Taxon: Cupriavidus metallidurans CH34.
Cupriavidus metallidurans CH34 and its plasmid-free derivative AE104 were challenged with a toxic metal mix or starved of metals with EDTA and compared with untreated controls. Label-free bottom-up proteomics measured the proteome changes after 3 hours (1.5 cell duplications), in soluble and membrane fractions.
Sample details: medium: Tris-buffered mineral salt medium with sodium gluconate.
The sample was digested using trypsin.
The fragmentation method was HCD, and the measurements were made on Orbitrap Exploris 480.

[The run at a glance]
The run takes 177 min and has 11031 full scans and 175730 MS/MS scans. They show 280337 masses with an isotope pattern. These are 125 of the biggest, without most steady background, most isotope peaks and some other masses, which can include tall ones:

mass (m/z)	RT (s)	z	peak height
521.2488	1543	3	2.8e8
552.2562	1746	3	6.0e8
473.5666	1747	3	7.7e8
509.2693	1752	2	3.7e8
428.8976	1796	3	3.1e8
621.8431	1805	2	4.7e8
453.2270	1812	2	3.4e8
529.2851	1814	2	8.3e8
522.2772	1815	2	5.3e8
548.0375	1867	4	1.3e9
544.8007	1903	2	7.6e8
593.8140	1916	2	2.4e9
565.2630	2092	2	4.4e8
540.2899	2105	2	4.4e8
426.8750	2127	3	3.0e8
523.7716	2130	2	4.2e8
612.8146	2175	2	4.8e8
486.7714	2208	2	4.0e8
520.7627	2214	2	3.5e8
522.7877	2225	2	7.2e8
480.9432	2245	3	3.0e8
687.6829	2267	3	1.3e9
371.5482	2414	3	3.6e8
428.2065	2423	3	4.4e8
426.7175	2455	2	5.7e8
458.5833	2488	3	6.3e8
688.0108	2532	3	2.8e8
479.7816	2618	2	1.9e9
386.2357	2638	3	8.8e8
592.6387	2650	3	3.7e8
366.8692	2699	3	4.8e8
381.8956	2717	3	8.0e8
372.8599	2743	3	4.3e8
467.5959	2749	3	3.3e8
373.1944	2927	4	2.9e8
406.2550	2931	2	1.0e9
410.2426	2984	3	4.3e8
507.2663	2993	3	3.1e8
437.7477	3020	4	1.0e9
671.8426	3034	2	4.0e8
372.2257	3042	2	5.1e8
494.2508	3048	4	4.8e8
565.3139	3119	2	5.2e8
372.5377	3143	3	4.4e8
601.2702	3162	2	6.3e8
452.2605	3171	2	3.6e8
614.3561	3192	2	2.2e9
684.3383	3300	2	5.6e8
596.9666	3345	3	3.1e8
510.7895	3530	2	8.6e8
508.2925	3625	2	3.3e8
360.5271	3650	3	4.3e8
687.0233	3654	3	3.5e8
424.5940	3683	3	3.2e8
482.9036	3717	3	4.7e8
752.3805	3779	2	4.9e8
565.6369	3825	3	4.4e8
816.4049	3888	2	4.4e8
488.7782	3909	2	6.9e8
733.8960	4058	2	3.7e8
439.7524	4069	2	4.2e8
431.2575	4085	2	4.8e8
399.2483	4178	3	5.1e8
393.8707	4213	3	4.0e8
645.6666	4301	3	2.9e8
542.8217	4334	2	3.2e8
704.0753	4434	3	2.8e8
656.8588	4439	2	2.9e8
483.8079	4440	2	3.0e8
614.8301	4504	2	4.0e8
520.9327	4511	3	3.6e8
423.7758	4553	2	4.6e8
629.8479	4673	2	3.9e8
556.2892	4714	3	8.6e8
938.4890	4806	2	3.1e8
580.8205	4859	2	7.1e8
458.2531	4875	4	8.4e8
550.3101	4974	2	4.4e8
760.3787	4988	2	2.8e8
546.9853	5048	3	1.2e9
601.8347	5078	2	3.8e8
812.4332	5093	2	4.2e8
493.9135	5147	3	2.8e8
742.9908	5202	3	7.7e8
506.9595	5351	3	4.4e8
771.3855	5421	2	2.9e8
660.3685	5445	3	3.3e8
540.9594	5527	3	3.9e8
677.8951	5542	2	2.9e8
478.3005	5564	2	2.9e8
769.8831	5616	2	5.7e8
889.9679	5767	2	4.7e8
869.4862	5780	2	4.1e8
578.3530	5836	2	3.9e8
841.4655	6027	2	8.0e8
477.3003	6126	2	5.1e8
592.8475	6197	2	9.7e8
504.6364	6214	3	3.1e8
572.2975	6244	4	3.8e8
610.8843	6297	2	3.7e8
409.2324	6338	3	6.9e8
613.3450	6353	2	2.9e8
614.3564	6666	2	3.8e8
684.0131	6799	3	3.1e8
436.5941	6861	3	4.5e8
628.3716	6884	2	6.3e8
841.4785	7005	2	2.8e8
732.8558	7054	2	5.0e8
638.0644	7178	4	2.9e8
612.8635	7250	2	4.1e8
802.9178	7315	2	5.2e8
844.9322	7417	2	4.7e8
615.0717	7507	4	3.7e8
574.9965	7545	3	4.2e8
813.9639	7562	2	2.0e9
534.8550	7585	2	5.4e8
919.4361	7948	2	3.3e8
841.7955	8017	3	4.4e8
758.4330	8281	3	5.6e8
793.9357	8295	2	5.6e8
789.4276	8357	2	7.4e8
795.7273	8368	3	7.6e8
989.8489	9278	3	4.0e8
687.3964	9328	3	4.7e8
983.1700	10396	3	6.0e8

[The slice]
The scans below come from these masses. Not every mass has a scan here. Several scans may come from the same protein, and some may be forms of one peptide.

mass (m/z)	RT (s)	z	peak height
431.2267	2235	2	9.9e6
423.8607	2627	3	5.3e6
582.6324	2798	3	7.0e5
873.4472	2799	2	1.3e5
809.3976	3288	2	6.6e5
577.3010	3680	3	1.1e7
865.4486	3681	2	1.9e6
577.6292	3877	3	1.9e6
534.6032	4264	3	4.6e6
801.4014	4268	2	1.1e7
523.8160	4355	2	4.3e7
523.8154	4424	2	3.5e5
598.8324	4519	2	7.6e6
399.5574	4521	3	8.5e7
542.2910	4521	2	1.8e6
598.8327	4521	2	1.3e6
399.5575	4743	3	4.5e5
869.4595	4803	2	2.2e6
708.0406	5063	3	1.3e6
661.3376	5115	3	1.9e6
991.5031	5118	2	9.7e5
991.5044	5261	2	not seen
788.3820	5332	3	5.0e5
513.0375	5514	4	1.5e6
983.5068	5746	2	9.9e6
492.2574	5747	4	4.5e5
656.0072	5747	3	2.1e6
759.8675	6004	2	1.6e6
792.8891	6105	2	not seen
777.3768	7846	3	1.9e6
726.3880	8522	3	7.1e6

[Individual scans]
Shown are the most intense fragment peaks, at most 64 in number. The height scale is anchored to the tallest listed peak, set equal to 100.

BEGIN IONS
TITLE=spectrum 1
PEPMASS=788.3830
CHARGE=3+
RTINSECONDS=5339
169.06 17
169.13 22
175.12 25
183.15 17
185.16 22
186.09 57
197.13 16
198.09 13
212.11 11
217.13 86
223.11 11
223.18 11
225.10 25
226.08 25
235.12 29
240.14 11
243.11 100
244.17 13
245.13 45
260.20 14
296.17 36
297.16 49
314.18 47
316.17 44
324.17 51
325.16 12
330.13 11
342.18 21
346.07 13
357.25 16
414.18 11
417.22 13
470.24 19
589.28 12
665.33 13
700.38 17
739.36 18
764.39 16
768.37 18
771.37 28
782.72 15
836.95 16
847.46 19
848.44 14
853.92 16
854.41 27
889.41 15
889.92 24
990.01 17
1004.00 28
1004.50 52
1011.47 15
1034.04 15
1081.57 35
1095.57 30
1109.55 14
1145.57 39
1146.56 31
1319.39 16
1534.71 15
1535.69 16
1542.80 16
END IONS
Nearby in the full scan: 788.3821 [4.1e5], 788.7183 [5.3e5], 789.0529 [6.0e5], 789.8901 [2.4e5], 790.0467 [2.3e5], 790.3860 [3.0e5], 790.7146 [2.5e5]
Explained peaks:
y2 260.20
y6 764.39
y9 1145.57
y13 2+ 739.36
y14 1534.71
y16 2+ 853.92
y17 2+ 889.41
y19 2+ 1011.47
b2 186.09
b3 243.11
b4 342.18
y6-CH4SO 700.38
y9-CH4SO 1081.57
b2-NH3 169.06
b3-H2O 225.10
b3-NH3 226.08
b4-H2O 324.17
a4 314.18
parent-NH3 3+ 782.72
internal-PFA 316.17
y17 2+ M+1 889.92
Peptide: QGGVPFATAGSGSTPHFVEEM[Oxidation]LK
Chance of being right: 90%
Other candidates: none in contention
From: Extra-cytoplasmic Solute Receptor (bug, Q1LIS8)

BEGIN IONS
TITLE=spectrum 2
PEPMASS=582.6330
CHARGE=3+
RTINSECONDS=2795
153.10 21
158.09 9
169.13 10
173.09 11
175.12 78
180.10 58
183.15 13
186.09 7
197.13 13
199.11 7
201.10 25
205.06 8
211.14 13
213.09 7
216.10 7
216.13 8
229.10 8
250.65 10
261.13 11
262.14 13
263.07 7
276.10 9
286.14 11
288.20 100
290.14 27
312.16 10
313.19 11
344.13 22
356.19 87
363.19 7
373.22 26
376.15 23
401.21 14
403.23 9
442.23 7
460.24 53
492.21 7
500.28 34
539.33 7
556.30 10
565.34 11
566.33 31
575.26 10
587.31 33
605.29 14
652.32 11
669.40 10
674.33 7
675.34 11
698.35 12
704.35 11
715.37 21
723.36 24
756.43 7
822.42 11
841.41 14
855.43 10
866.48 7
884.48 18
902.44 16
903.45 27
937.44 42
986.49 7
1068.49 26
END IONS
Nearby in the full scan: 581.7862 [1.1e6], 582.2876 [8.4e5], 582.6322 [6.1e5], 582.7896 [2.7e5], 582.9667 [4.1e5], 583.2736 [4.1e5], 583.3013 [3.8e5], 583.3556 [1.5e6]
Explained peaks:
y1 175.12
y2 288.20
y3 403.23
y4 500.28
y4 2+ 250.65
y5 587.31
y6 715.37
b5 556.30
b6 669.40
b7 756.43
b9 884.48
y1-NH3 158.09
y6-NH3 698.35
y8-CH4SO 855.43
b9-H2O 866.48
internal-SAG 216.10
internal-AGM[Oxidation] 276.10
Peptide: KLNAELSAGM[Oxidation]QSPDIR
Chance of being right: 99%
Other candidates: none in contention
From: Extra-cytoplasmic Solute Receptor (bug, Q1LIS8)
Probably co-isolated: LM[Oxidation]DIVDPTDK (2+, m/z 581.79): b2 261.13, y2 262.14, y3 363.19, b3 376.15, y4 460.24, y5 575.26, y6 674.33, y8 902.44

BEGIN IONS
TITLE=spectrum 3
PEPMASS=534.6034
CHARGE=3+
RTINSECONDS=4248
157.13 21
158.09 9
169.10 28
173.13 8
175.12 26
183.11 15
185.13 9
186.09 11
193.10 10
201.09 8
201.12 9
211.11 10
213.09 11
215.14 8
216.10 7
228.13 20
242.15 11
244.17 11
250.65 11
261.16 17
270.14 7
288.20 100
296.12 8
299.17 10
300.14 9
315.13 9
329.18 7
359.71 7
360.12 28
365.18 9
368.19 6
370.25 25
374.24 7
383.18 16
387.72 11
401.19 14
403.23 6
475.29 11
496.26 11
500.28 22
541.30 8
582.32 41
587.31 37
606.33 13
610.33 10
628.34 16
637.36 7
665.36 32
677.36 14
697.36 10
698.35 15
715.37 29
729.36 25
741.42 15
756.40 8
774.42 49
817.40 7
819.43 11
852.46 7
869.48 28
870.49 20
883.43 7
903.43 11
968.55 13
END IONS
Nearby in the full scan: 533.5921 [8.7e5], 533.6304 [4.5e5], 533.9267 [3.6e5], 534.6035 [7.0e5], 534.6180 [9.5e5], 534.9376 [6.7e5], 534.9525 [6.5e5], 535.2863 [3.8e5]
Against scan 2, this peptide measures about 144.09 Da lighter. Recurring here: that scan's y1, y2, y3, y4, y4 2+, y5 and y6.
Explained peaks:
y1 175.12
y2 288.20
y3 403.23
y4 500.28
y4 2+ 250.65
y5 587.31
y6 715.37
y8 903.43
b2 228.13
b3 299.17
b5 541.30
y1-NH3 158.09
y6-H2O 697.36
y6-NH3 698.35
b2-NH3 211.11
b6-H2O 610.33
internal-SAG 216.10
internal-NAE 315.13
internal-LSAG 329.18
Peptide: LNAELSAGMQSPDIR
Chance of being right: 99%
Other candidates: none in contention
From: Extra-cytoplasmic Solute Receptor (bug, Q1LIS8)
Probably co-isolated: KAGLPDM[Oxidation]VPAMTINK (3+, m/z 534.62): y2 261.16, b4 370.25, y3 374.24, y4 475.29, b6 582.32, y5 606.33, y6 677.36, b7 729.36, y7 774.42

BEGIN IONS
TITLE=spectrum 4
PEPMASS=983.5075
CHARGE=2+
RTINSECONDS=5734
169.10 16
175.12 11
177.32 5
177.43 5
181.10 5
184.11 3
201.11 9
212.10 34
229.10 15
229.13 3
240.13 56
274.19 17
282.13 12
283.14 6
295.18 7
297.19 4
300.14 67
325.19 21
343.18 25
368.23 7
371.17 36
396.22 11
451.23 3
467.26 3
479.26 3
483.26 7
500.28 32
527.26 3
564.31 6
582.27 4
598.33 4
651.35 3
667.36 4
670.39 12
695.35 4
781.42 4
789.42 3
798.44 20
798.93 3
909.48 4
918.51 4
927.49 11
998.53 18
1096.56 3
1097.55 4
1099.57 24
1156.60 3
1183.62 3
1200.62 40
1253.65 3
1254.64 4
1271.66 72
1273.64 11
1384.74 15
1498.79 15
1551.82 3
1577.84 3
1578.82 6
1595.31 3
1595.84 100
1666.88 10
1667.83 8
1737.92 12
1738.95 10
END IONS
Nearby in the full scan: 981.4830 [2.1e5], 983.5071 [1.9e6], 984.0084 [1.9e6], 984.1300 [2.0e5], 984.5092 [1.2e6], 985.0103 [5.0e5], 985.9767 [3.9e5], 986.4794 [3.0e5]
Explained peaks:
y1 175.12
y2 274.19
y4 500.28
y6 670.39
y7 798.44
y8 927.49
y9 998.53
y10 1099.57
y11 1200.62
y12 1271.66
y13 1384.74
y14 1498.79
y15 1595.84
y16 1666.88
y17 1737.92
b2 229.10
b3 300.14
b4 371.17
b6 582.27
b7 695.35
y4-NH3 483.26
y7-NH3 781.42
y8-H2O 909.48
y12-H2O 1253.65
y12-NH3 1254.64
y15-H2O 1577.84
y15-NH3 1578.82
y15-H2O 2+ 789.42
b3-H2O 282.13
a2 201.11
a4 343.18
a7 667.36
internal-PA 169.10
internal-PN-CO 184.11
internal-PN 212.10
internal-PAA 240.13
internal-APN 283.14
internal-PNI 325.19
internal-APNI 396.22
internal-PAAPN 451.23
internal-PAAPNI 564.31
Peptide: MPAAPNIATTAEQGLPEVR
Chance of being right: 99%
Other candidates: none in contention
From: Extra-cytoplasmic Solute Receptor (bug, Q1LIS8)

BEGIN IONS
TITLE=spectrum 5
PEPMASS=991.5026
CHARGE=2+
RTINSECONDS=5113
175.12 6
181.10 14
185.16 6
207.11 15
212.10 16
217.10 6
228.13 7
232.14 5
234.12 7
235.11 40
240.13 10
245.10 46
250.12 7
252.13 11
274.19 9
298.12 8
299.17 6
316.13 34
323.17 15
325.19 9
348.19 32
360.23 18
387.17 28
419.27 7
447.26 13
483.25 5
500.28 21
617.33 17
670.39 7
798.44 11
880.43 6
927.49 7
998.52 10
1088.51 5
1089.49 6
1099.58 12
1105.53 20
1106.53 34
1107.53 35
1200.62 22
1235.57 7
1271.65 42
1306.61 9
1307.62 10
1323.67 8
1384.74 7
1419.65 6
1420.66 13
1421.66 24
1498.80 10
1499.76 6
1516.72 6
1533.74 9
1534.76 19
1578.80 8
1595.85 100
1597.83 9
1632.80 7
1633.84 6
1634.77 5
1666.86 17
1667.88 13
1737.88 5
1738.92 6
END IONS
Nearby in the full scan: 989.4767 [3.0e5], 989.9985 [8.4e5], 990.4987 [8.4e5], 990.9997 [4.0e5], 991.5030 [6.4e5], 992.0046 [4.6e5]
Against scan 4, the neutral mass is about 15.99 Da heavier. Recurring here: that scan's y9, y10, y11, y12, y13, y14, y15 and y16. Moved by the same mass: that scan's b2 to 245.10, b3 to 316.13, b4 to 387.17.
Explained peaks:
y1 175.12
y2 274.19
y4 500.28
y6 670.39
y7 798.44
y8 927.49
y9 998.52
y10 1099.58
y11 1200.62
y12 1271.65
y13 1384.74
y14 1498.80
y15 1595.85
y16 1666.86
b2 245.10
b3 316.13
b4 387.17
y4-NH3 483.25
y15-NH3 1578.80
b2-CH4SO 181.10
b3-CH4SO 252.13
b3-H2O 298.12
b4-CH4SO 323.17
a2 217.10
internal-PN 212.10
internal-NI 228.13
internal-PAA 240.13
internal-NIA 299.17
internal-PNI 325.19
Peptide: M[Oxidation]PAAPNIATTAEQGLPEVR
Chance of being right: 99%
Other candidates: none in contention
From: Extra-cytoplasmic Solute Receptor (bug, Q1LIS8)

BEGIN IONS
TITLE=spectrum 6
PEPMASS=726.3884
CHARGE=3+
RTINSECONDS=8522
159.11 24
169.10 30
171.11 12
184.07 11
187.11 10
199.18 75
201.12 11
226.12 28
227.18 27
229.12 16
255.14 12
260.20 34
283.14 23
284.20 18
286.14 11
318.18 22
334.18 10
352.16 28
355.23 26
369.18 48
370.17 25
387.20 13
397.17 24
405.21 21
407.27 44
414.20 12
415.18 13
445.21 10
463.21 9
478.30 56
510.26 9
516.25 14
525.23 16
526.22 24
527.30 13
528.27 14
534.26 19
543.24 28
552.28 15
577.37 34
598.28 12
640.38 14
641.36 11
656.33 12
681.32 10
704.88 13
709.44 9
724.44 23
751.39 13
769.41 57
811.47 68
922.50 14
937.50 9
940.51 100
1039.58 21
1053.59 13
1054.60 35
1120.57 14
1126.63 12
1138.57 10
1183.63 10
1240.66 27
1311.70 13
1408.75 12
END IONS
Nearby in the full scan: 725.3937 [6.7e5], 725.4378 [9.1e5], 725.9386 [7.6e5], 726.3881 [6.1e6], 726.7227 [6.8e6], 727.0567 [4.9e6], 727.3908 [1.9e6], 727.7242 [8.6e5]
Explained peaks:
y2 260.20
y3 407.27
y4 478.30
y5 577.37
y6 724.44
y7 811.47
y8 940.51
y9 1039.58
y11 1183.63
y12 1240.66
y13 1311.70
y14 1408.75
y14 2+ 704.88
b2 227.18
b3 355.23
b7 769.41
b9 937.50
b12 1138.57
y8-H2O 922.50
b5-NH3 510.26
b12-H2O 1120.57
a2 199.18
internal-SV-CO 159.11
internal-PA 169.10
internal-GI 171.11
internal-SV 187.11
internal-VE-CO 201.12
internal-PAG 226.12
internal-VE 229.12
internal-PAGG 283.14
internal-N[Deamidated]GI 286.14
internal-FVA 318.18
internal-SFV 334.18
internal-PAGGS 370.17
internal-SFVA 405.21
internal-IQN[Deamidated]G 414.20
internal-N[Deamidated]GIE 415.18
Peptide: LIQN[Deamidated]GIEPAGGSVESFVAFIK
Chance of being right: 90%
Other candidates: none in contention
From: Extra-cytoplasmic Solute Receptor (bug, Q1LIS8)

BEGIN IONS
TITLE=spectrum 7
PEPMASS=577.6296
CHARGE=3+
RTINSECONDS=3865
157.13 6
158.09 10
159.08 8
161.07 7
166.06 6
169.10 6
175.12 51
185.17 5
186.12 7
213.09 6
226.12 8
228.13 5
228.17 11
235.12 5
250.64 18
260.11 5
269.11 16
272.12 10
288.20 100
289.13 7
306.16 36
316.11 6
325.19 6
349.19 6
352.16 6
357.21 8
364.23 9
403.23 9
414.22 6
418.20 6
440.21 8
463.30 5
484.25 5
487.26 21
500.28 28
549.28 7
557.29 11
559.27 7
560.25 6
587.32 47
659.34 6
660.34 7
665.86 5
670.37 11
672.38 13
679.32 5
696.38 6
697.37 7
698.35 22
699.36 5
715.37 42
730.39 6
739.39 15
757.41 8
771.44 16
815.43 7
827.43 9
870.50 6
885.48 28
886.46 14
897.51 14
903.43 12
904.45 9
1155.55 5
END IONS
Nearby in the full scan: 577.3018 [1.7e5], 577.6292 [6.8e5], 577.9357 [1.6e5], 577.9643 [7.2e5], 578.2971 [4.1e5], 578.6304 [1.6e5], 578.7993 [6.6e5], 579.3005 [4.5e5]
Against scan 2, this peptide measures about 15.01 Da lighter. Shared peaks include that scan's y1, y2, y3, y4, y4 2+, y5 and y6.
Explained peaks:
y1 175.12
y2 288.20
y3 403.23
y4 500.28
y4 2+ 250.64
y5 587.32
y6 715.37
y8 903.43
b3 357.21
b5 557.29
b6 670.37
b7 757.41
b9 885.48
y1-NH3 158.09
y6-H2O 697.37
y6-NH3 698.35
y6-H2O 2+ 349.19
y13-NH3 2+ 679.32
b7-H2O 739.39
internal-SA 159.08
internal-PD 213.09
internal-MQ 260.11
internal-N[Deamidated]AE 316.11
Peptide: KLN[Deamidated]AELSAGMQSPDIR
Chance of being right: 95%
Other candidates: none in contention
From: Extra-cytoplasmic Solute Receptor (bug, Q1LIS8)

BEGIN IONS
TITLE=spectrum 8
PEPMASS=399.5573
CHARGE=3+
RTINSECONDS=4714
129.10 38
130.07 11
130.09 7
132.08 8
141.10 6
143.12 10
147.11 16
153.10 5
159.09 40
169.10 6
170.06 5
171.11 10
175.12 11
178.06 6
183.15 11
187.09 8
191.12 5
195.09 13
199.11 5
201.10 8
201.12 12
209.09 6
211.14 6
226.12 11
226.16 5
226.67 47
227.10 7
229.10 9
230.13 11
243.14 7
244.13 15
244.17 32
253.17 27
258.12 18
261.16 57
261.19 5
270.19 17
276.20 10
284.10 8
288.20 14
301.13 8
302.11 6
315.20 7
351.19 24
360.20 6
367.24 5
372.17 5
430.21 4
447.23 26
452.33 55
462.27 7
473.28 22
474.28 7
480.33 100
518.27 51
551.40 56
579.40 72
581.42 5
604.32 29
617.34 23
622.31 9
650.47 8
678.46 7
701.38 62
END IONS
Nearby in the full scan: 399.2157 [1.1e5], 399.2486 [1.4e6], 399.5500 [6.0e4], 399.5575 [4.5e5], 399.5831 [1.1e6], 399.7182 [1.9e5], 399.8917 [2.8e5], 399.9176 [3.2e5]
Explained peaks:
y1 147.11
y2 244.17
y3 315.20
y4 462.27
b2 171.11
b6 622.31
y1-H2O 129.10
y1-NH3 130.09
y2-H2O 226.16
b2-H2O 153.10
a2 143.12
immonium W 159.09
Peptide: IGHWAGIFAPK
Chance of being right: 90%
Other candidates: none in contention
From: Extra-cytoplasmic Solute Receptor (bug, Q1LIS8)
Probably co-isolated: LRPIVVAWNK (3+, m/z 399.25): y2 261.16, b2 270.19, b3 367.24, y3 447.23, b4 480.33, y4 518.27, b5 579.40, y5 617.34, b6 678.46

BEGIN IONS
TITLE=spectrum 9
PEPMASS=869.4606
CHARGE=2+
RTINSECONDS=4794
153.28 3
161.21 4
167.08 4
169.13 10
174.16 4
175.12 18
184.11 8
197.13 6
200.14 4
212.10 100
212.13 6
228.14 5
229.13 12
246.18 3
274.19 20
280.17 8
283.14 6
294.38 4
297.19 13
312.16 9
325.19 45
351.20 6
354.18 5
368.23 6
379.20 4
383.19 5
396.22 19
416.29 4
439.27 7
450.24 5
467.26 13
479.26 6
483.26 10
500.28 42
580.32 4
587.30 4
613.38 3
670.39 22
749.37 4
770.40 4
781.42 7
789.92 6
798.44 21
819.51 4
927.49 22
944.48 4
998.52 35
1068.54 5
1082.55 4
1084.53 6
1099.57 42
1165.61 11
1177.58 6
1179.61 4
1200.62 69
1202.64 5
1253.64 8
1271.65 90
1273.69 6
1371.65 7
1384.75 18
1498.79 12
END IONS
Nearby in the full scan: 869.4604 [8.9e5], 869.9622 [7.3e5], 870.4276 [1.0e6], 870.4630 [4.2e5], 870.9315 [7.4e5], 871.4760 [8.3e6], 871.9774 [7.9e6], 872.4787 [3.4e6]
Against scan 4, this peptide measures about 228.09 Da lighter. The peaks in common include that scan's y7, y8, y9, y10, y11, y12, y13 and y14. Moved by the same mass: scan 4's b6 to 354.18 (b4 here), b7 to 467.26 (b5 here).
Explained peaks:
y1 175.12
y2 274.19
y4 500.28
y6 670.39
y7 798.44
y8 927.49
y9 998.52
y10 1099.57
y11 1200.62
y12 1271.65
y13 1384.75
y14 1498.79
b4 354.18
b5 467.26
b11 1068.54
y4-NH3 483.26
y7-NH3 781.42
y10-NH3 1082.55
y12-H2O 1253.64
y15-NH3 2+ 789.92
b5-NH3 450.24
a5 439.27
internal-PN-CO 184.11
internal-NI-CO 200.14
internal-PN 212.10
internal-NI 228.14
internal-APN 283.14
internal-PNI 325.19
internal-APNI 396.22
Peptide: AAPNIATTAEQGLPEVR
Chance of being right: 99%
Other candidates: none in contention
From: Extra-cytoplasmic Solute Receptor (bug, Q1LIS8)

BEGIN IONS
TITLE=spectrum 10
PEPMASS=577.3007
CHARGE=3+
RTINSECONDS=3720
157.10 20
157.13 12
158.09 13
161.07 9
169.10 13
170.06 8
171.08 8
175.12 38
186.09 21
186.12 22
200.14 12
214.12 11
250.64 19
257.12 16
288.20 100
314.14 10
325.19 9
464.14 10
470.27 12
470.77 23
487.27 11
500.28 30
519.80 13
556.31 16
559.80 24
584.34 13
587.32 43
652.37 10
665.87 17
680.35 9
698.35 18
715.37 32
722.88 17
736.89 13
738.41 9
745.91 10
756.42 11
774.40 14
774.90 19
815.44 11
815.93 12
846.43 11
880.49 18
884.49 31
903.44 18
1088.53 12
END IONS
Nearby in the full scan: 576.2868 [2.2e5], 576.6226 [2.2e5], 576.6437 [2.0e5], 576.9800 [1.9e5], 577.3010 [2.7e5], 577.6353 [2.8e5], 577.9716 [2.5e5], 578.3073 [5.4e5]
Relative to scan 7, this peptide measures about 0.99 Da lighter. Recurring here: scan 7's y1, y2, y4, y4 2+, y5, y6 and y8. Moved by the same mass: scan 7's b5 to 556.31, b7 to 756.42, b9 to 884.49.
Explained peaks:
y1 175.12
y2 288.20
y4 500.28
y4 2+ 250.64
y5 587.32
y6 715.37
y7 846.43
y8 903.44
b5 556.31
b7 756.42
b9 884.49
y1-NH3 158.09
y6-NH3 698.35
b6-NH3 652.37
b7-H2O 738.41
internal-NA 186.09
Peptide: KLNAELSAGMQSPDIR
Chance of being right: 99%
Other candidates: none in contention
From: Extra-cytoplasmic Solute Receptor (bug, Q1LIS8)

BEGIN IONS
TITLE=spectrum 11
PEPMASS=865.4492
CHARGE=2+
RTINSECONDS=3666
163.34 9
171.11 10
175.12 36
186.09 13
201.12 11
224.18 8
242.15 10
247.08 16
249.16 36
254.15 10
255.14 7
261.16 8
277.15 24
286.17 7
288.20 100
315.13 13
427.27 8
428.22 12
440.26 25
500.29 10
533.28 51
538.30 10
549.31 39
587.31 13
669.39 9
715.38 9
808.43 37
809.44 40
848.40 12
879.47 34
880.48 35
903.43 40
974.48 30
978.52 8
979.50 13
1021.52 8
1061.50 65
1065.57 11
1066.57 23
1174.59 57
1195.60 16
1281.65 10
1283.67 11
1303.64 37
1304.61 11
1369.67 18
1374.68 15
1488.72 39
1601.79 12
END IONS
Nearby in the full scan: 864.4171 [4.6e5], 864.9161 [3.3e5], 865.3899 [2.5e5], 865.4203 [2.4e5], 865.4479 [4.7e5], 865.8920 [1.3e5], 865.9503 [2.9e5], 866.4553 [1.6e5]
Same neutral mass as scan 10, in a different charge state. The peaks in common include scan 10's y1, y2, y4, y5, y6 and y8.
Explained peaks:
y1 175.12
y2 288.20
y4 500.29
y5 587.31
y6 715.38
y8 903.43
y9 974.48
y10 1061.50
y11 1174.59
y12 1303.64
y13 1374.68
y14 1488.72
y15 1601.79
b4 427.27
b6 669.39
b2-H2O 224.18
b5-H2O 538.30
internal-NA 186.09
internal-LS 201.12
internal-NAE 315.13
internal-LNAE 428.22
Peptide: KLNAELSAGMQSPDIR
Chance of being right: 99%
Other candidates: none in contention
From: Extra-cytoplasmic Solute Receptor (bug, Q1LIS8)
Probably co-isolated: MDISSESVAPAAEPAPR (2+, m/z 864.42): b2 247.08, y4 440.26, y8 808.43, y9 879.47, y11 1065.57, y13 1281.65

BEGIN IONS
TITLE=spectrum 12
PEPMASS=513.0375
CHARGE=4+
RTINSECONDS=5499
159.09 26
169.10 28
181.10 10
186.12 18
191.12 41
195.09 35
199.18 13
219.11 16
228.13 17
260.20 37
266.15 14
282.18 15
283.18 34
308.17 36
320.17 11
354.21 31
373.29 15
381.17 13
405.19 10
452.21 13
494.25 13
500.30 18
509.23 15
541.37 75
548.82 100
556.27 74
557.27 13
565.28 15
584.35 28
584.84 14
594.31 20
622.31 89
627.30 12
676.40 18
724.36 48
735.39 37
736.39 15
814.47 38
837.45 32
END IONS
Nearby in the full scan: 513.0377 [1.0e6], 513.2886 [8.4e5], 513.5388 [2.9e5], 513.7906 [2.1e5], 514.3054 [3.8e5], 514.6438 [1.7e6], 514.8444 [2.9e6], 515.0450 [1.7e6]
Explained peaks:
y2 260.20
y3 373.29
y5 541.37
y8 814.47
y9 2+ 500.30
y10 2+ 548.82
y11 2+ 584.35
b3 308.17
b4 494.25
b5 565.28
b6 622.31
b7 735.39
a6 594.31
internal-AP 169.10
internal-FA-CO 191.12
internal-GH 195.09
internal-FA 219.11
internal-PAI 282.18
internal-PK[Carbamidomethyl] 283.18
internal-GHW 381.17
internal-GHWA 452.21
internal-PK[Carbamidomethyl]GTD 556.27
immonium W 159.09
Peptide: IGHWAGIFAPK[Carbamidomethyl]GTDPAIIK
Chance of being right: 75%
Other candidates: none in contention
From: Extra-cytoplasmic Solute Receptor (bug, Q1LIS8), if the peptide is right

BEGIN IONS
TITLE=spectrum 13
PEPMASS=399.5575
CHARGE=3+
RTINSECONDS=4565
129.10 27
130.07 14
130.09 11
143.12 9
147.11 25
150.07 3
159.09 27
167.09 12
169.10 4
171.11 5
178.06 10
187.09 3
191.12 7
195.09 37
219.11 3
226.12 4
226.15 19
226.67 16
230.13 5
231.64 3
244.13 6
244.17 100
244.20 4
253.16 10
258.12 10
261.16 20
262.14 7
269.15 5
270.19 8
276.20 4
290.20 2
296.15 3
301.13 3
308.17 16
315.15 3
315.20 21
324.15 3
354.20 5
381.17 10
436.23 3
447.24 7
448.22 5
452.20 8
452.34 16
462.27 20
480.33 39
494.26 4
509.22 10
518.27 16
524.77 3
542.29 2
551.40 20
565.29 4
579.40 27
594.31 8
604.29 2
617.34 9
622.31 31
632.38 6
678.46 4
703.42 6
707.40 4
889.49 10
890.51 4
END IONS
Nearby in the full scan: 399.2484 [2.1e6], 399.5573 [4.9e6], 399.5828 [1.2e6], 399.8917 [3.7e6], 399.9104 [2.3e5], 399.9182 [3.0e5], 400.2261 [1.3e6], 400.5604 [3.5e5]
Same precursor as scan 8, but 2 min earlier. Shared peaks include that scan's b2, b6, y1, y2, y3 and y4.
Explained peaks:
y1 147.11
y2 244.17
y3 315.20
y4 462.27
y4 2+ 231.64
y6 632.38
y7 703.42
y8 889.49
y10 2+ 542.29
b2 171.11
b3 308.17
b4 494.26
b5 565.29
b6 622.31
y1-H2O 129.10
y1-NH3 130.09
y2-H2O 226.15
b6-H2O 604.29
a2 143.12
a6 594.31
internal-GH-CO 167.09
internal-AP 169.10
internal-FA-CO 191.12
internal-GH 195.09
internal-FA 219.11
internal-WA-CO 230.13
internal-WA 258.12
internal-HW-CO 296.15
internal-HW 324.15
internal-GHW 381.17
internal-GHWA 452.20
immonium W 159.09
Peptide: IGHWAGIFAPK
Chance of being right: 99%
Other candidates: none in contention
From: Extra-cytoplasmic Solute Receptor (bug, Q1LIS8)
Probably co-isolated: LRPIVVAWNK (3+, m/z 399.25): y2 261.16, b2 270.19, y3 447.24, b4 480.33, y4 518.27, b5 579.40, y5 617.34

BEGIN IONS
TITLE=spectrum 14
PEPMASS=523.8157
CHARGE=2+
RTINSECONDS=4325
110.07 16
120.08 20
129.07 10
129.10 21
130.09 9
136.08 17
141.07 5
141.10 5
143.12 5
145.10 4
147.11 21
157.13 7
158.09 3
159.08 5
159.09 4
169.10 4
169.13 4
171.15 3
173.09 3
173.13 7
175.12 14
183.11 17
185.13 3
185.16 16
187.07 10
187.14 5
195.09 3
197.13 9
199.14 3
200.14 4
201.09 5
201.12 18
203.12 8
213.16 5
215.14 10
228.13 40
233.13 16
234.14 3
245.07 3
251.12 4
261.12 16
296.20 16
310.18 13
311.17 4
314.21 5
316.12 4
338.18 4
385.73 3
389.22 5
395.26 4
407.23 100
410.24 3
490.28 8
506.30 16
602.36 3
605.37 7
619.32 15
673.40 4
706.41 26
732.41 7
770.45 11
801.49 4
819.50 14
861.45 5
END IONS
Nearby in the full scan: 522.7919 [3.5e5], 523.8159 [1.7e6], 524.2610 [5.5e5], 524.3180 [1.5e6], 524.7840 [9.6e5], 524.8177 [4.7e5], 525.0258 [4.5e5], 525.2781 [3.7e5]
Explained peaks:
y1 147.11
y2 310.18
y3 407.23
y4 506.30
y5 605.37
y6 706.41
y7 819.50
b2 129.07
b3 228.13
y1-H2O 129.10
y1-NH3 130.09
y3-H2O 389.22
y7-H2O 801.49
a3 200.14
internal-VP-CO 169.13
internal-VV-CO 171.15
internal-TV-CO 173.13
internal-TV-H2O 183.11
internal-VL-CO 185.16
internal-LT-CO 187.14
internal-VP 197.13
internal-VV 199.14
internal-TV 201.12
internal-VL 213.16
internal-LT 215.14
internal-PY-CO 233.13
internal-PY 261.12
internal-VVP 296.20
internal-VLT 314.21
immonium Y 136.08
Peptide: GAVLTVVPYK
Chance of being right: 99%
Other candidates: none in contention
From: Extra-cytoplasmic Solute Receptor (bug, Q1LIS8)

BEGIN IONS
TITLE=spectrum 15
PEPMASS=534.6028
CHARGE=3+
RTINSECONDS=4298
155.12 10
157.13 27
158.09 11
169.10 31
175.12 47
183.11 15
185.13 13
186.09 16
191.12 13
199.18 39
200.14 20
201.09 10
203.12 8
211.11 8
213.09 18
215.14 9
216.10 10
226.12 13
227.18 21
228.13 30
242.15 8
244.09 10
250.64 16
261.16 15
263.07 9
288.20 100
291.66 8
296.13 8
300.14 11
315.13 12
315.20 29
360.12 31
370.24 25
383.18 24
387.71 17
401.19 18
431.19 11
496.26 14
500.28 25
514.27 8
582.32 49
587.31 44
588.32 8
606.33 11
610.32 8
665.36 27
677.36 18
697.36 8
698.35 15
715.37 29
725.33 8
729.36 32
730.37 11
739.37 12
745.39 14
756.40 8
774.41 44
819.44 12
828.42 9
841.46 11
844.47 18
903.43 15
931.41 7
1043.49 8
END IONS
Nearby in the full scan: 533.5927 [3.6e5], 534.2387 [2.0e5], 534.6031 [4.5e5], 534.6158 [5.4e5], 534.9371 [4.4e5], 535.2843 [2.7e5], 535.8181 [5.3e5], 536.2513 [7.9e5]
The same precursor as scan 3. The peaks in common include scan 3's b2, y1, y2, y4, y4 2+, y5, y6 and y8.
Explained peaks:
y1 175.12
y2 288.20
y4 500.28
y4 2+ 250.64
y5 587.31
y6 715.37
y8 903.43
b2 228.13
y1-NH3 158.09
y6-H2O 697.36
y10-H2O 1043.49
b2-NH3 211.11
b6-H2O 610.32
b8-NH3 739.37
a2 200.14
internal-SAG 216.10
internal-NAE 315.13
Peptide: LNAELSAGMQSPDIR
Chance of being right: 99%
Other candidates: none in contention
From: Extra-cytoplasmic Solute Receptor (bug, Q1LIS8)
Probably co-isolated: KAGLPDM[Oxidation]VPAMTINK (3+, m/z 534.62): y2 261.16, b4 370.24, b6 582.32, y5 606.33, y6 677.36, b7 729.36

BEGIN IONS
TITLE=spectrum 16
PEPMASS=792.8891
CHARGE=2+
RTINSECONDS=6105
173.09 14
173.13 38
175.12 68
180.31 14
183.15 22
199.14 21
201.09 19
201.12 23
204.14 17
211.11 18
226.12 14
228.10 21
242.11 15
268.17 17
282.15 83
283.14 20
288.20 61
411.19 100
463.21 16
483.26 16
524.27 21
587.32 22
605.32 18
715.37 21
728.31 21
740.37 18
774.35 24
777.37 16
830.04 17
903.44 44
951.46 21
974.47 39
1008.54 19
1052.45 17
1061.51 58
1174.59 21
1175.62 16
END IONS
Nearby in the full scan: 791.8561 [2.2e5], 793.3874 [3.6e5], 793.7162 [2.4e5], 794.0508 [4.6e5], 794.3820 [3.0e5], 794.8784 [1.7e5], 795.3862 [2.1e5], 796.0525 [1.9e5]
Relative to scan 15, this peptide measures about 17.02 Da lighter. Recurring here: that scan's y1, y2, y5, y6 and y8. Moved by the same mass: scan 15's b2 to 211.11.
Explained peaks:
y1 175.12
y2 288.20
y5 587.32
y6 715.37
y8 903.44
y9 974.47
y10 1061.51
y11 1174.59
b2 211.11
b3 282.15
b4 411.19
b5 524.27
y4-NH3 483.26
internal-AE-CO 173.09
internal-LS-CO 173.13
internal-AE 201.09
internal-LS 201.12
Peptide: LN[Ammonia-loss]AELSAGMQSPDIR
Chance of being right: 75%
Other candidates: none in contention
From: Extra-cytoplasmic Solute Receptor (bug, Q1LIS8), if the peptide is right

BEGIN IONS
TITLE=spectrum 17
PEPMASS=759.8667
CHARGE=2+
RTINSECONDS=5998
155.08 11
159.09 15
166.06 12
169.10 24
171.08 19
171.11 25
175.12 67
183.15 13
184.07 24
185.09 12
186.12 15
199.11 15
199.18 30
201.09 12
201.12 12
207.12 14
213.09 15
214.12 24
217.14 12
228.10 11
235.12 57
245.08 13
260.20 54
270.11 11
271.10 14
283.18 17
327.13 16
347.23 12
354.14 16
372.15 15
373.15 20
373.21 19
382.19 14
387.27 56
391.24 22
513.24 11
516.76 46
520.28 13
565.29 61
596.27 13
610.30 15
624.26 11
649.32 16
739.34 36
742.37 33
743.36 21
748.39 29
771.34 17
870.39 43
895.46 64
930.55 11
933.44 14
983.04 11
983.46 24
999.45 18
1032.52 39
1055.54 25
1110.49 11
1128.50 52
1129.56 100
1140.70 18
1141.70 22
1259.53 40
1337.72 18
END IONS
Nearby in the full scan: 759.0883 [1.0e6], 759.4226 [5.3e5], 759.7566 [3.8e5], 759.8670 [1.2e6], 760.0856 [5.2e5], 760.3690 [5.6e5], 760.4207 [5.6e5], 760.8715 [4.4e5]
Explained peaks:
y2 260.20
y3 391.24
y4 520.28
y5 649.32
y6 748.39
y7 895.46
y8 1032.52
y8 2+ 516.76
y9 2+ 565.29
b8 771.34
b10 999.45
b11 1128.50
b12 1259.53
b3-H2O 184.07
b4-H2O 271.10
b5-H2O 372.15
b11-H2O 1110.49
internal-TP-CO 171.11
internal-TP 199.11
internal-PH-CO 207.12
internal-PH 235.12
internal-PHF 382.19
internal-HFVE 513.24
internal-PHFVE 610.30
internal-PHFVEE 739.34
Peptide: GSGSTPHFVEEMLK
Chance of being right: 99%
Other candidates: none in contention
From: Extra-cytoplasmic Solute Receptor (bug, Q1LIS8)

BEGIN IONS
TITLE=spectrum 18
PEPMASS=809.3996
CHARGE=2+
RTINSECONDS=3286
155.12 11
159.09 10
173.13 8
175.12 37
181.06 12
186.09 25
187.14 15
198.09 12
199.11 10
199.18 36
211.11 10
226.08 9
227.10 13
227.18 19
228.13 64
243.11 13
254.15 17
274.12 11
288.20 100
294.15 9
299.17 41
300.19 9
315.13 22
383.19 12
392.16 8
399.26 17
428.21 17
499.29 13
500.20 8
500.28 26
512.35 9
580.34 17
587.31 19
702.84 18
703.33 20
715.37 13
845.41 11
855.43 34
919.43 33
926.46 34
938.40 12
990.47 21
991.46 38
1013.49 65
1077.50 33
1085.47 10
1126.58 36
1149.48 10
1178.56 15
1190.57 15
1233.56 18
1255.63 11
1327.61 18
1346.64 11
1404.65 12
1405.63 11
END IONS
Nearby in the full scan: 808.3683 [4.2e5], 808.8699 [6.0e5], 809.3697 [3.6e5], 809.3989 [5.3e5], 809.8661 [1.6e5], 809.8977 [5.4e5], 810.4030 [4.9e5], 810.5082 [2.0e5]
Relative to scan 3, the neutral mass is about 16.00 Da heavier. The peaks in common include scan 3's b2, b3, y1, y2, y4, y5 and y6. Shifted by that mass: scan 3's y8 to 919.43.
Explained peaks:
y1 175.12
y2 288.20
y4 500.28
y5 587.31
y6 715.37
y8 919.43
y9 990.47
y10 1077.50
y11 1190.57
b2 228.13
b3 299.17
b4 428.21
y8-CH4SO 855.43
y9-CH4SO 926.46
y11-CH4SO 1126.58
y12-CH4SO 1255.63
b2-NH3 211.11
internal-NA 186.09
internal-NAE 315.13
Peptide: LNAELSAGM[Oxidation]QSPDIR
Chance of being right: 99%
Other candidates: none in contention
From: Extra-cytoplasmic Solute Receptor (bug, Q1LIS8)

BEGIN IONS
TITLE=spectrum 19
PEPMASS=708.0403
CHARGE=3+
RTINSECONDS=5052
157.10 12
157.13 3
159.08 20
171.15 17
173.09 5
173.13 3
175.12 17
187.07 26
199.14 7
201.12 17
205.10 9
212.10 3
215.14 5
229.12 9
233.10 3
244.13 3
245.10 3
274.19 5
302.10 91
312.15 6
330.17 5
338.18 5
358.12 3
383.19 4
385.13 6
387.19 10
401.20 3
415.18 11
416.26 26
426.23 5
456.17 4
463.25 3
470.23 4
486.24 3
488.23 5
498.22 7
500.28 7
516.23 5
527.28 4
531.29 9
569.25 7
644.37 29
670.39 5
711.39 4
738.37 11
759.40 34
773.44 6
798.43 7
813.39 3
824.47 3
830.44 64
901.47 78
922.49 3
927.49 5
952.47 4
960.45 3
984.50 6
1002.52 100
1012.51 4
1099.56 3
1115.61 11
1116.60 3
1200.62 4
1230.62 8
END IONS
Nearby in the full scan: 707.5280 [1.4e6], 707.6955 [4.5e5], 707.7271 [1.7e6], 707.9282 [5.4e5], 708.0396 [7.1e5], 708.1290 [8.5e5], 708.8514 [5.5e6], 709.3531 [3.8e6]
Relative to scan 4, this peptide measures about 156.10 Da heavier. The peaks in common include that scan's y1, y2, y4, y6, y8, y10 and y11. Moved by the same mass: that scan's b4 to 527.28 (b5 here), b6 to 738.37 (b7 here).
Explained peaks:
y1 175.12
y2 274.19
y4 500.28
y6 670.39
y8 927.49
y10 1099.56
y11 1200.62
y15 2+ 798.43
b5 527.28
b7 738.37
b8 2+ 426.23
b9 922.49
Peptide: RMPAAPNIATTAEQGLPEVR
Chance of being right: 90%
Other candidates: none in contention
From: Extra-cytoplasmic Solute Receptor (bug, Q1LIS8)

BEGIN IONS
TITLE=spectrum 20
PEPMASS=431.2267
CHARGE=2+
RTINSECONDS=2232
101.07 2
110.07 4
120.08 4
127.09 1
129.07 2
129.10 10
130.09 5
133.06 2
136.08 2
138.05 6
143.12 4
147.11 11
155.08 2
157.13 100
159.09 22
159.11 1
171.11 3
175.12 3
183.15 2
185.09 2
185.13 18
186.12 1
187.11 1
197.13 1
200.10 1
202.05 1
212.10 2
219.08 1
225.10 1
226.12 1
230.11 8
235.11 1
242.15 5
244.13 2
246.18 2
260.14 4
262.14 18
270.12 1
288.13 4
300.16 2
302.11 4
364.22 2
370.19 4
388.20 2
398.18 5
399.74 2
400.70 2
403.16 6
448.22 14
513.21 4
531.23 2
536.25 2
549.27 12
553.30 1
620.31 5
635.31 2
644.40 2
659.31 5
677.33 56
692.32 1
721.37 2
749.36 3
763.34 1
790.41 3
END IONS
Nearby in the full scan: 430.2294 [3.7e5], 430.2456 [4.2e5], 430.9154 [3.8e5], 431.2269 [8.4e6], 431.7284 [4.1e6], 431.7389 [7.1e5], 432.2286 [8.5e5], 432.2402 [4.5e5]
Explained peaks:
y1 147.11
y2 262.14
y3 448.22
y4 549.27
y5 620.31
y6 677.33
y7 790.41
b2 185.13
b3 242.15
y1-H2O 129.10
y1-NH3 130.09
y2-H2O 244.13
y6-H2O 659.31
a2 157.13
internal-GA-CO 101.07
internal-GA 129.07
internal-LG-CO 143.12
internal-LG 171.11
internal-GAT-H2O 212.10
internal-GAT 230.11
internal-TW-CO 260.14
internal-TW 288.13
internal-WD 302.11
internal-TWD 403.16
immonium W 159.09
Peptide: ALGATWDK
Chance of being right: 99%
Other candidates: none in contention
From: Extra-cytoplasmic Solute Receptor (bug, Q1LIS8)

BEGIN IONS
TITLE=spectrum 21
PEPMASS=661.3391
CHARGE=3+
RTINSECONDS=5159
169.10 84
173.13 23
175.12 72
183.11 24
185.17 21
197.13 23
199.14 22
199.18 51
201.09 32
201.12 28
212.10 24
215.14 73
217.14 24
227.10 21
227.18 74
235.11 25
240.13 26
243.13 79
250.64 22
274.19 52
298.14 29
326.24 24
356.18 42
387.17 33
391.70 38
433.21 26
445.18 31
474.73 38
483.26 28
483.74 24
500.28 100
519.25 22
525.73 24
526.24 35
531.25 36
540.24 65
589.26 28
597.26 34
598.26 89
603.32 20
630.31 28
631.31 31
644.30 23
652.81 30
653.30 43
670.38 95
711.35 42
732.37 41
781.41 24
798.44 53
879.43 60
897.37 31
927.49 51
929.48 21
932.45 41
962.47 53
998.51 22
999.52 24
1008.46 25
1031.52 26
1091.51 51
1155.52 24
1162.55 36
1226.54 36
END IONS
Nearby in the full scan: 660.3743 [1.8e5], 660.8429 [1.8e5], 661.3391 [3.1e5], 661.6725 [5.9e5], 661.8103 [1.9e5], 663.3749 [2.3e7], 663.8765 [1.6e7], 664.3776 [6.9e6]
The same neutral mass as scan 5, at another charge. Recurring here: that scan's b4, y1, y2, y4, y6, y7, y8 and y9.
Explained peaks:
y1 175.12
y2 274.19
y4 500.28
y4 2+ 250.64
y6 670.38
y7 798.44
y8 927.49
y9 998.51
b4 387.17
b6 598.26
b7 711.35
y4-NH3 483.26
y7-NH3 781.41
internal-PAA 240.13
y9 M+1 999.52
Peptide: M[Oxidation]PAAPNIATTAEQGLPEVR
Chance of being right: 99%
Other candidates: none in contention
From: Extra-cytoplasmic Solute Receptor (bug, Q1LIS8)

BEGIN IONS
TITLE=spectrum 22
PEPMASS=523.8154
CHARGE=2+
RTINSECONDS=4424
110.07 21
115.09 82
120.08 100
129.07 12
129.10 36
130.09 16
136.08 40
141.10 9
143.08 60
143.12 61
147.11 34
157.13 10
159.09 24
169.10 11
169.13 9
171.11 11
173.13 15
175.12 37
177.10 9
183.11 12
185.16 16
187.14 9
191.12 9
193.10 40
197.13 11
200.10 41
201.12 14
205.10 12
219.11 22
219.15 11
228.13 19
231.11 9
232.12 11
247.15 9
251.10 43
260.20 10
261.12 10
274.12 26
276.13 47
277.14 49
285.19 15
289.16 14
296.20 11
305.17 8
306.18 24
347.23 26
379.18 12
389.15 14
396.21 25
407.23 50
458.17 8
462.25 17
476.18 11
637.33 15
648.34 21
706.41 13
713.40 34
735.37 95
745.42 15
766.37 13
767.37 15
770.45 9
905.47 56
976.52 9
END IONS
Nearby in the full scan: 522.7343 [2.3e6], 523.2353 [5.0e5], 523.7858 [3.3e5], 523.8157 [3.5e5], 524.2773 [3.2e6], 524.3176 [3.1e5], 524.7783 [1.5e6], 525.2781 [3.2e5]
Same precursor as scan 14, but 2 min later. The peaks in common include scan 14's b2, b3, y1, y3 and y6.
Explained peaks:
y1 147.11
y3 407.23
y6 706.41
b2 129.07
b3 228.13
y1-H2O 129.10
y1-NH3 130.09
immonium Y 136.08
Peptide: GAVLTVVPYK
Chance of being right: 90%
Other candidates: none in contention
From: Extra-cytoplasmic Solute Receptor (bug, Q1LIS8)
Probably co-isolated: AAGISWDSLK (2+, m/z 524.28): b2 143.08, b3 200.10, y2 260.20, y3 347.23, y4 462.25, y5 648.34, y6 735.37, y8 905.47, y9 976.52

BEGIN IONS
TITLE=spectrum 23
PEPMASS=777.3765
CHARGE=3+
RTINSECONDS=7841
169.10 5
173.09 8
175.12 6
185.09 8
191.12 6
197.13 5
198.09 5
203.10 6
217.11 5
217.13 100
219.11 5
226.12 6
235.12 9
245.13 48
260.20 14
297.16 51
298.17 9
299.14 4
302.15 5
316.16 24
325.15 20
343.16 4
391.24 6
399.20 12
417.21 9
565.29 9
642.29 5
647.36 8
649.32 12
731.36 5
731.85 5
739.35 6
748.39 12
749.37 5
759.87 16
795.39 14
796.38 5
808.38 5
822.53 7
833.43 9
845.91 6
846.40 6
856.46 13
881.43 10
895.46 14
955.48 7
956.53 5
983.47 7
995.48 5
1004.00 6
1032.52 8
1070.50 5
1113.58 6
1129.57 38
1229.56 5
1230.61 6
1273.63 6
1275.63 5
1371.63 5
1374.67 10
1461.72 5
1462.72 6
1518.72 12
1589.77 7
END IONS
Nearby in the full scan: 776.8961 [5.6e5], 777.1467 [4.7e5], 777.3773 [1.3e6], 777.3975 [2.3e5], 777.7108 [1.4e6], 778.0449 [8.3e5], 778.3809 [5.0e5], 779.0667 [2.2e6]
Against scan 17, the neutral mass is about 811.39 Da heavier. Recurring here: that scan's y2, y3, y5, y6, y7, y8 and y9 2+.
Explained peaks:
y2 260.20
y3 391.24
y5 649.32
y6 748.39
y7 895.46
y8 1032.52
y9 1129.57
y9 2+ 565.29
y10 1230.61
y12 1374.67
y13 1461.72
y13 2+ 731.36
y14 1518.72
y14 2+ 759.87
y15 1589.77
y15 2+ 795.39
y16 2+ 845.91
y17 2+ 881.43
b4 325.15
y5-H2O 2+ 316.16
a3 198.09
a4 297.16
internal-PFAT 417.21
internal-PHFVEE 739.35
y13 M+1 1462.72
Peptide: [Gln->pyro-Glu]-QGGVPFATAGSGSTPHFVEEMLK
Chance of being right: 99%
Other candidates: none in contention
From: Extra-cytoplasmic Solute Receptor (bug, Q1LIS8)

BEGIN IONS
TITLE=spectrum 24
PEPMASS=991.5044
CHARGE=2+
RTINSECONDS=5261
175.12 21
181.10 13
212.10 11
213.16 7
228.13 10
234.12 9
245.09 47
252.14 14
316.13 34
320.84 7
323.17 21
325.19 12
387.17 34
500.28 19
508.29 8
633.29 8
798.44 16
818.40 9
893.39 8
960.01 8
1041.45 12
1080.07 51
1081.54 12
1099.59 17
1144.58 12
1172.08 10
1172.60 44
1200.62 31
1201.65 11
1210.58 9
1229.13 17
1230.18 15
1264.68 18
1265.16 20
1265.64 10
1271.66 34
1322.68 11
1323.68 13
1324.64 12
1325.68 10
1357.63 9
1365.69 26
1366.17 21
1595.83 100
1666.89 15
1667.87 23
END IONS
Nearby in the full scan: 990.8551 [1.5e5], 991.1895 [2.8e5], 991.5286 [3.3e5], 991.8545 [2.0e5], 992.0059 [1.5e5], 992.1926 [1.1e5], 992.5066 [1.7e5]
The same neutral mass as scan 21, in a different charge state, but 2 min later. The peaks in common include that scan's b4, y1, y4 and y7.
Explained peaks:
y1 175.12
y4 500.28
y7 798.44
y10 1099.59
y11 1200.62
y12 1271.66
y15 1595.83
y16 1666.89
b2 245.09
b3 316.13
b4 387.17
b2-CH4SO 181.10
b3-CH4SO 252.14
b4-CH4SO 323.17
internal-PN 212.10
internal-NI 228.13
internal-PNI 325.19
Peptide: M[Oxidation]PAAPNIATTAEQGLPEVR
Chance of being right: 99%
Other candidates: none in contention
From: Extra-cytoplasmic Solute Receptor (bug, Q1LIS8)

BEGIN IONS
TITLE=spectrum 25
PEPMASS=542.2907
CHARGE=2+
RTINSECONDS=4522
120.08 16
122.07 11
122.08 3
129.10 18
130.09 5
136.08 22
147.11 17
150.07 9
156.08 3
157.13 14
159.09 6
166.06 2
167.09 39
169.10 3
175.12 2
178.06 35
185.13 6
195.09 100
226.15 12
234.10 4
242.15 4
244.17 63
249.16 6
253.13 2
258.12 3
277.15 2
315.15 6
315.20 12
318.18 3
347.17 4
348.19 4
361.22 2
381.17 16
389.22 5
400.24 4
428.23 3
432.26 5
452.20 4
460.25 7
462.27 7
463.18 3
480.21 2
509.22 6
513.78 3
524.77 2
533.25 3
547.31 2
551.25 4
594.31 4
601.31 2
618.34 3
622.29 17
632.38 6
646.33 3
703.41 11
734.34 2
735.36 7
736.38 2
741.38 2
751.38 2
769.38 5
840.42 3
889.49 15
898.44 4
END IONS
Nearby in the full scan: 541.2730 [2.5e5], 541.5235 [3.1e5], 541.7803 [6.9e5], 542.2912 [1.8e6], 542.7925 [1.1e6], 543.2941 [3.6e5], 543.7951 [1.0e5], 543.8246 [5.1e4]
Relative to scan 8, this peptide measures about 113.08 Da lighter. The peaks in common include scan 8's y1, y2, y3 and y4. Shifted by that mass: that scan's b6 to 509.22 (b5 here).
Explained peaks:
y1 147.11
y2 244.17
y3 315.20
y4 462.27
y6 632.38
y7 703.41
y8 889.49
y9 2+ 513.78
b2 195.09
b3 381.17
b4 452.20
b5 509.22
b7 769.38
b8 840.42
y1-H2O 129.10
y1-NH3 130.09
y2-H2O 226.15
a2 167.09
a7 741.38
internal-AP 169.10
internal-AGI 242.15
internal-WA 258.12
internal-WAG 315.15
internal-GIF 318.18
internal-AGIF 389.22
internal-WAGI 428.23
immonium F 120.08
immonium W 159.09
Peptide: GHWAGIFAPK
Chance of being right: 99%
Other candidates: none in contention
From: Extra-cytoplasmic Solute Receptor (bug, Q1LIS8)

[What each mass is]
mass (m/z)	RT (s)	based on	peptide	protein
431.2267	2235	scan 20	ALGATWDK	bug
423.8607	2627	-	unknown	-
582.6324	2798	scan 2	KLNAELSAGM[Oxidation]QSPDIR	bug
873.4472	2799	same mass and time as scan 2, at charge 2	KLNAELSAGM[Oxidation]QSPDIR	bug
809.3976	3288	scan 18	LNAELSAGM[Oxidation]QSPDIR	bug
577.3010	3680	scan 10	KLNAELSAGMQSPDIR	bug
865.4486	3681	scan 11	KLNAELSAGMQSPDIR	bug
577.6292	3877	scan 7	KLN[Deamidated]AELSAGMQSPDIR	bug
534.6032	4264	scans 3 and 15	LNAELSAGMQSPDIR	bug
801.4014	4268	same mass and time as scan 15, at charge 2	LNAELSAGMQSPDIR	bug
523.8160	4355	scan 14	GAVLTVVPYK	bug
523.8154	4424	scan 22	GAVLTVVPYK	bug
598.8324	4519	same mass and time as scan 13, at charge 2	IGHWAGIFAPK	bug
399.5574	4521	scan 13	IGHWAGIFAPK	bug
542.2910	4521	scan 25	GHWAGIFAPK	bug
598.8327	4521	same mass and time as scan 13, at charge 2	IGHWAGIFAPK	bug
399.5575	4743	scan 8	IGHWAGIFAPK	bug
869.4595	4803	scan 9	AAPNIATTAEQGLPEVR	bug
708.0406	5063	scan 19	RMPAAPNIATTAEQGLPEVR	bug
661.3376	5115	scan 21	M[Oxidation]PAAPNIATTAEQGLPEVR	bug
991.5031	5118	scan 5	M[Oxidation]PAAPNIATTAEQGLPEVR	bug
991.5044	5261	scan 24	M[Oxidation]PAAPNIATTAEQGLPEVR	bug
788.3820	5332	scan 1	QGGVPFATAGSGSTPHFVEEM[Oxidation]LK	bug
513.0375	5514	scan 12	IGHWAGIFAPK[Carbamidomethyl]GTDPAIIK (uncertain)	bug, if the peptide is right
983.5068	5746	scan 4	MPAAPNIATTAEQGLPEVR	bug
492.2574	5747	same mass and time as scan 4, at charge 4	MPAAPNIATTAEQGLPEVR	bug
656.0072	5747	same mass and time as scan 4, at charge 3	MPAAPNIATTAEQGLPEVR	bug
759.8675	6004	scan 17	GSGSTPHFVEEMLK	bug
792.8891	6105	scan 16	LN[Ammonia-loss]AELSAGMQSPDIR (uncertain)	bug, if the peptide is right
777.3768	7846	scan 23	[Gln->pyro-Glu]-QGGVPFATAGSGSTPHFVEEMLK	bug
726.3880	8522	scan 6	LIQN[Deamidated]GIEPAGGSVESFVAFIK	bug

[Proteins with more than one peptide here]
- Scans 1, 2, 3, 4, 5, 6, 7, 8, 9, 10, 11, 13, 14, 15, 17, 18, 19, 20, 21, 22, 23, 24 and 25: 12 peptides of Extra-cytoplasmic Solute Receptor (bug, Q1LIS8). These scans cover residues 151-173, 176-185, 220-258, 267-282 and 285-305 of its 323 residues. Scans 12 and 16 may belong here too.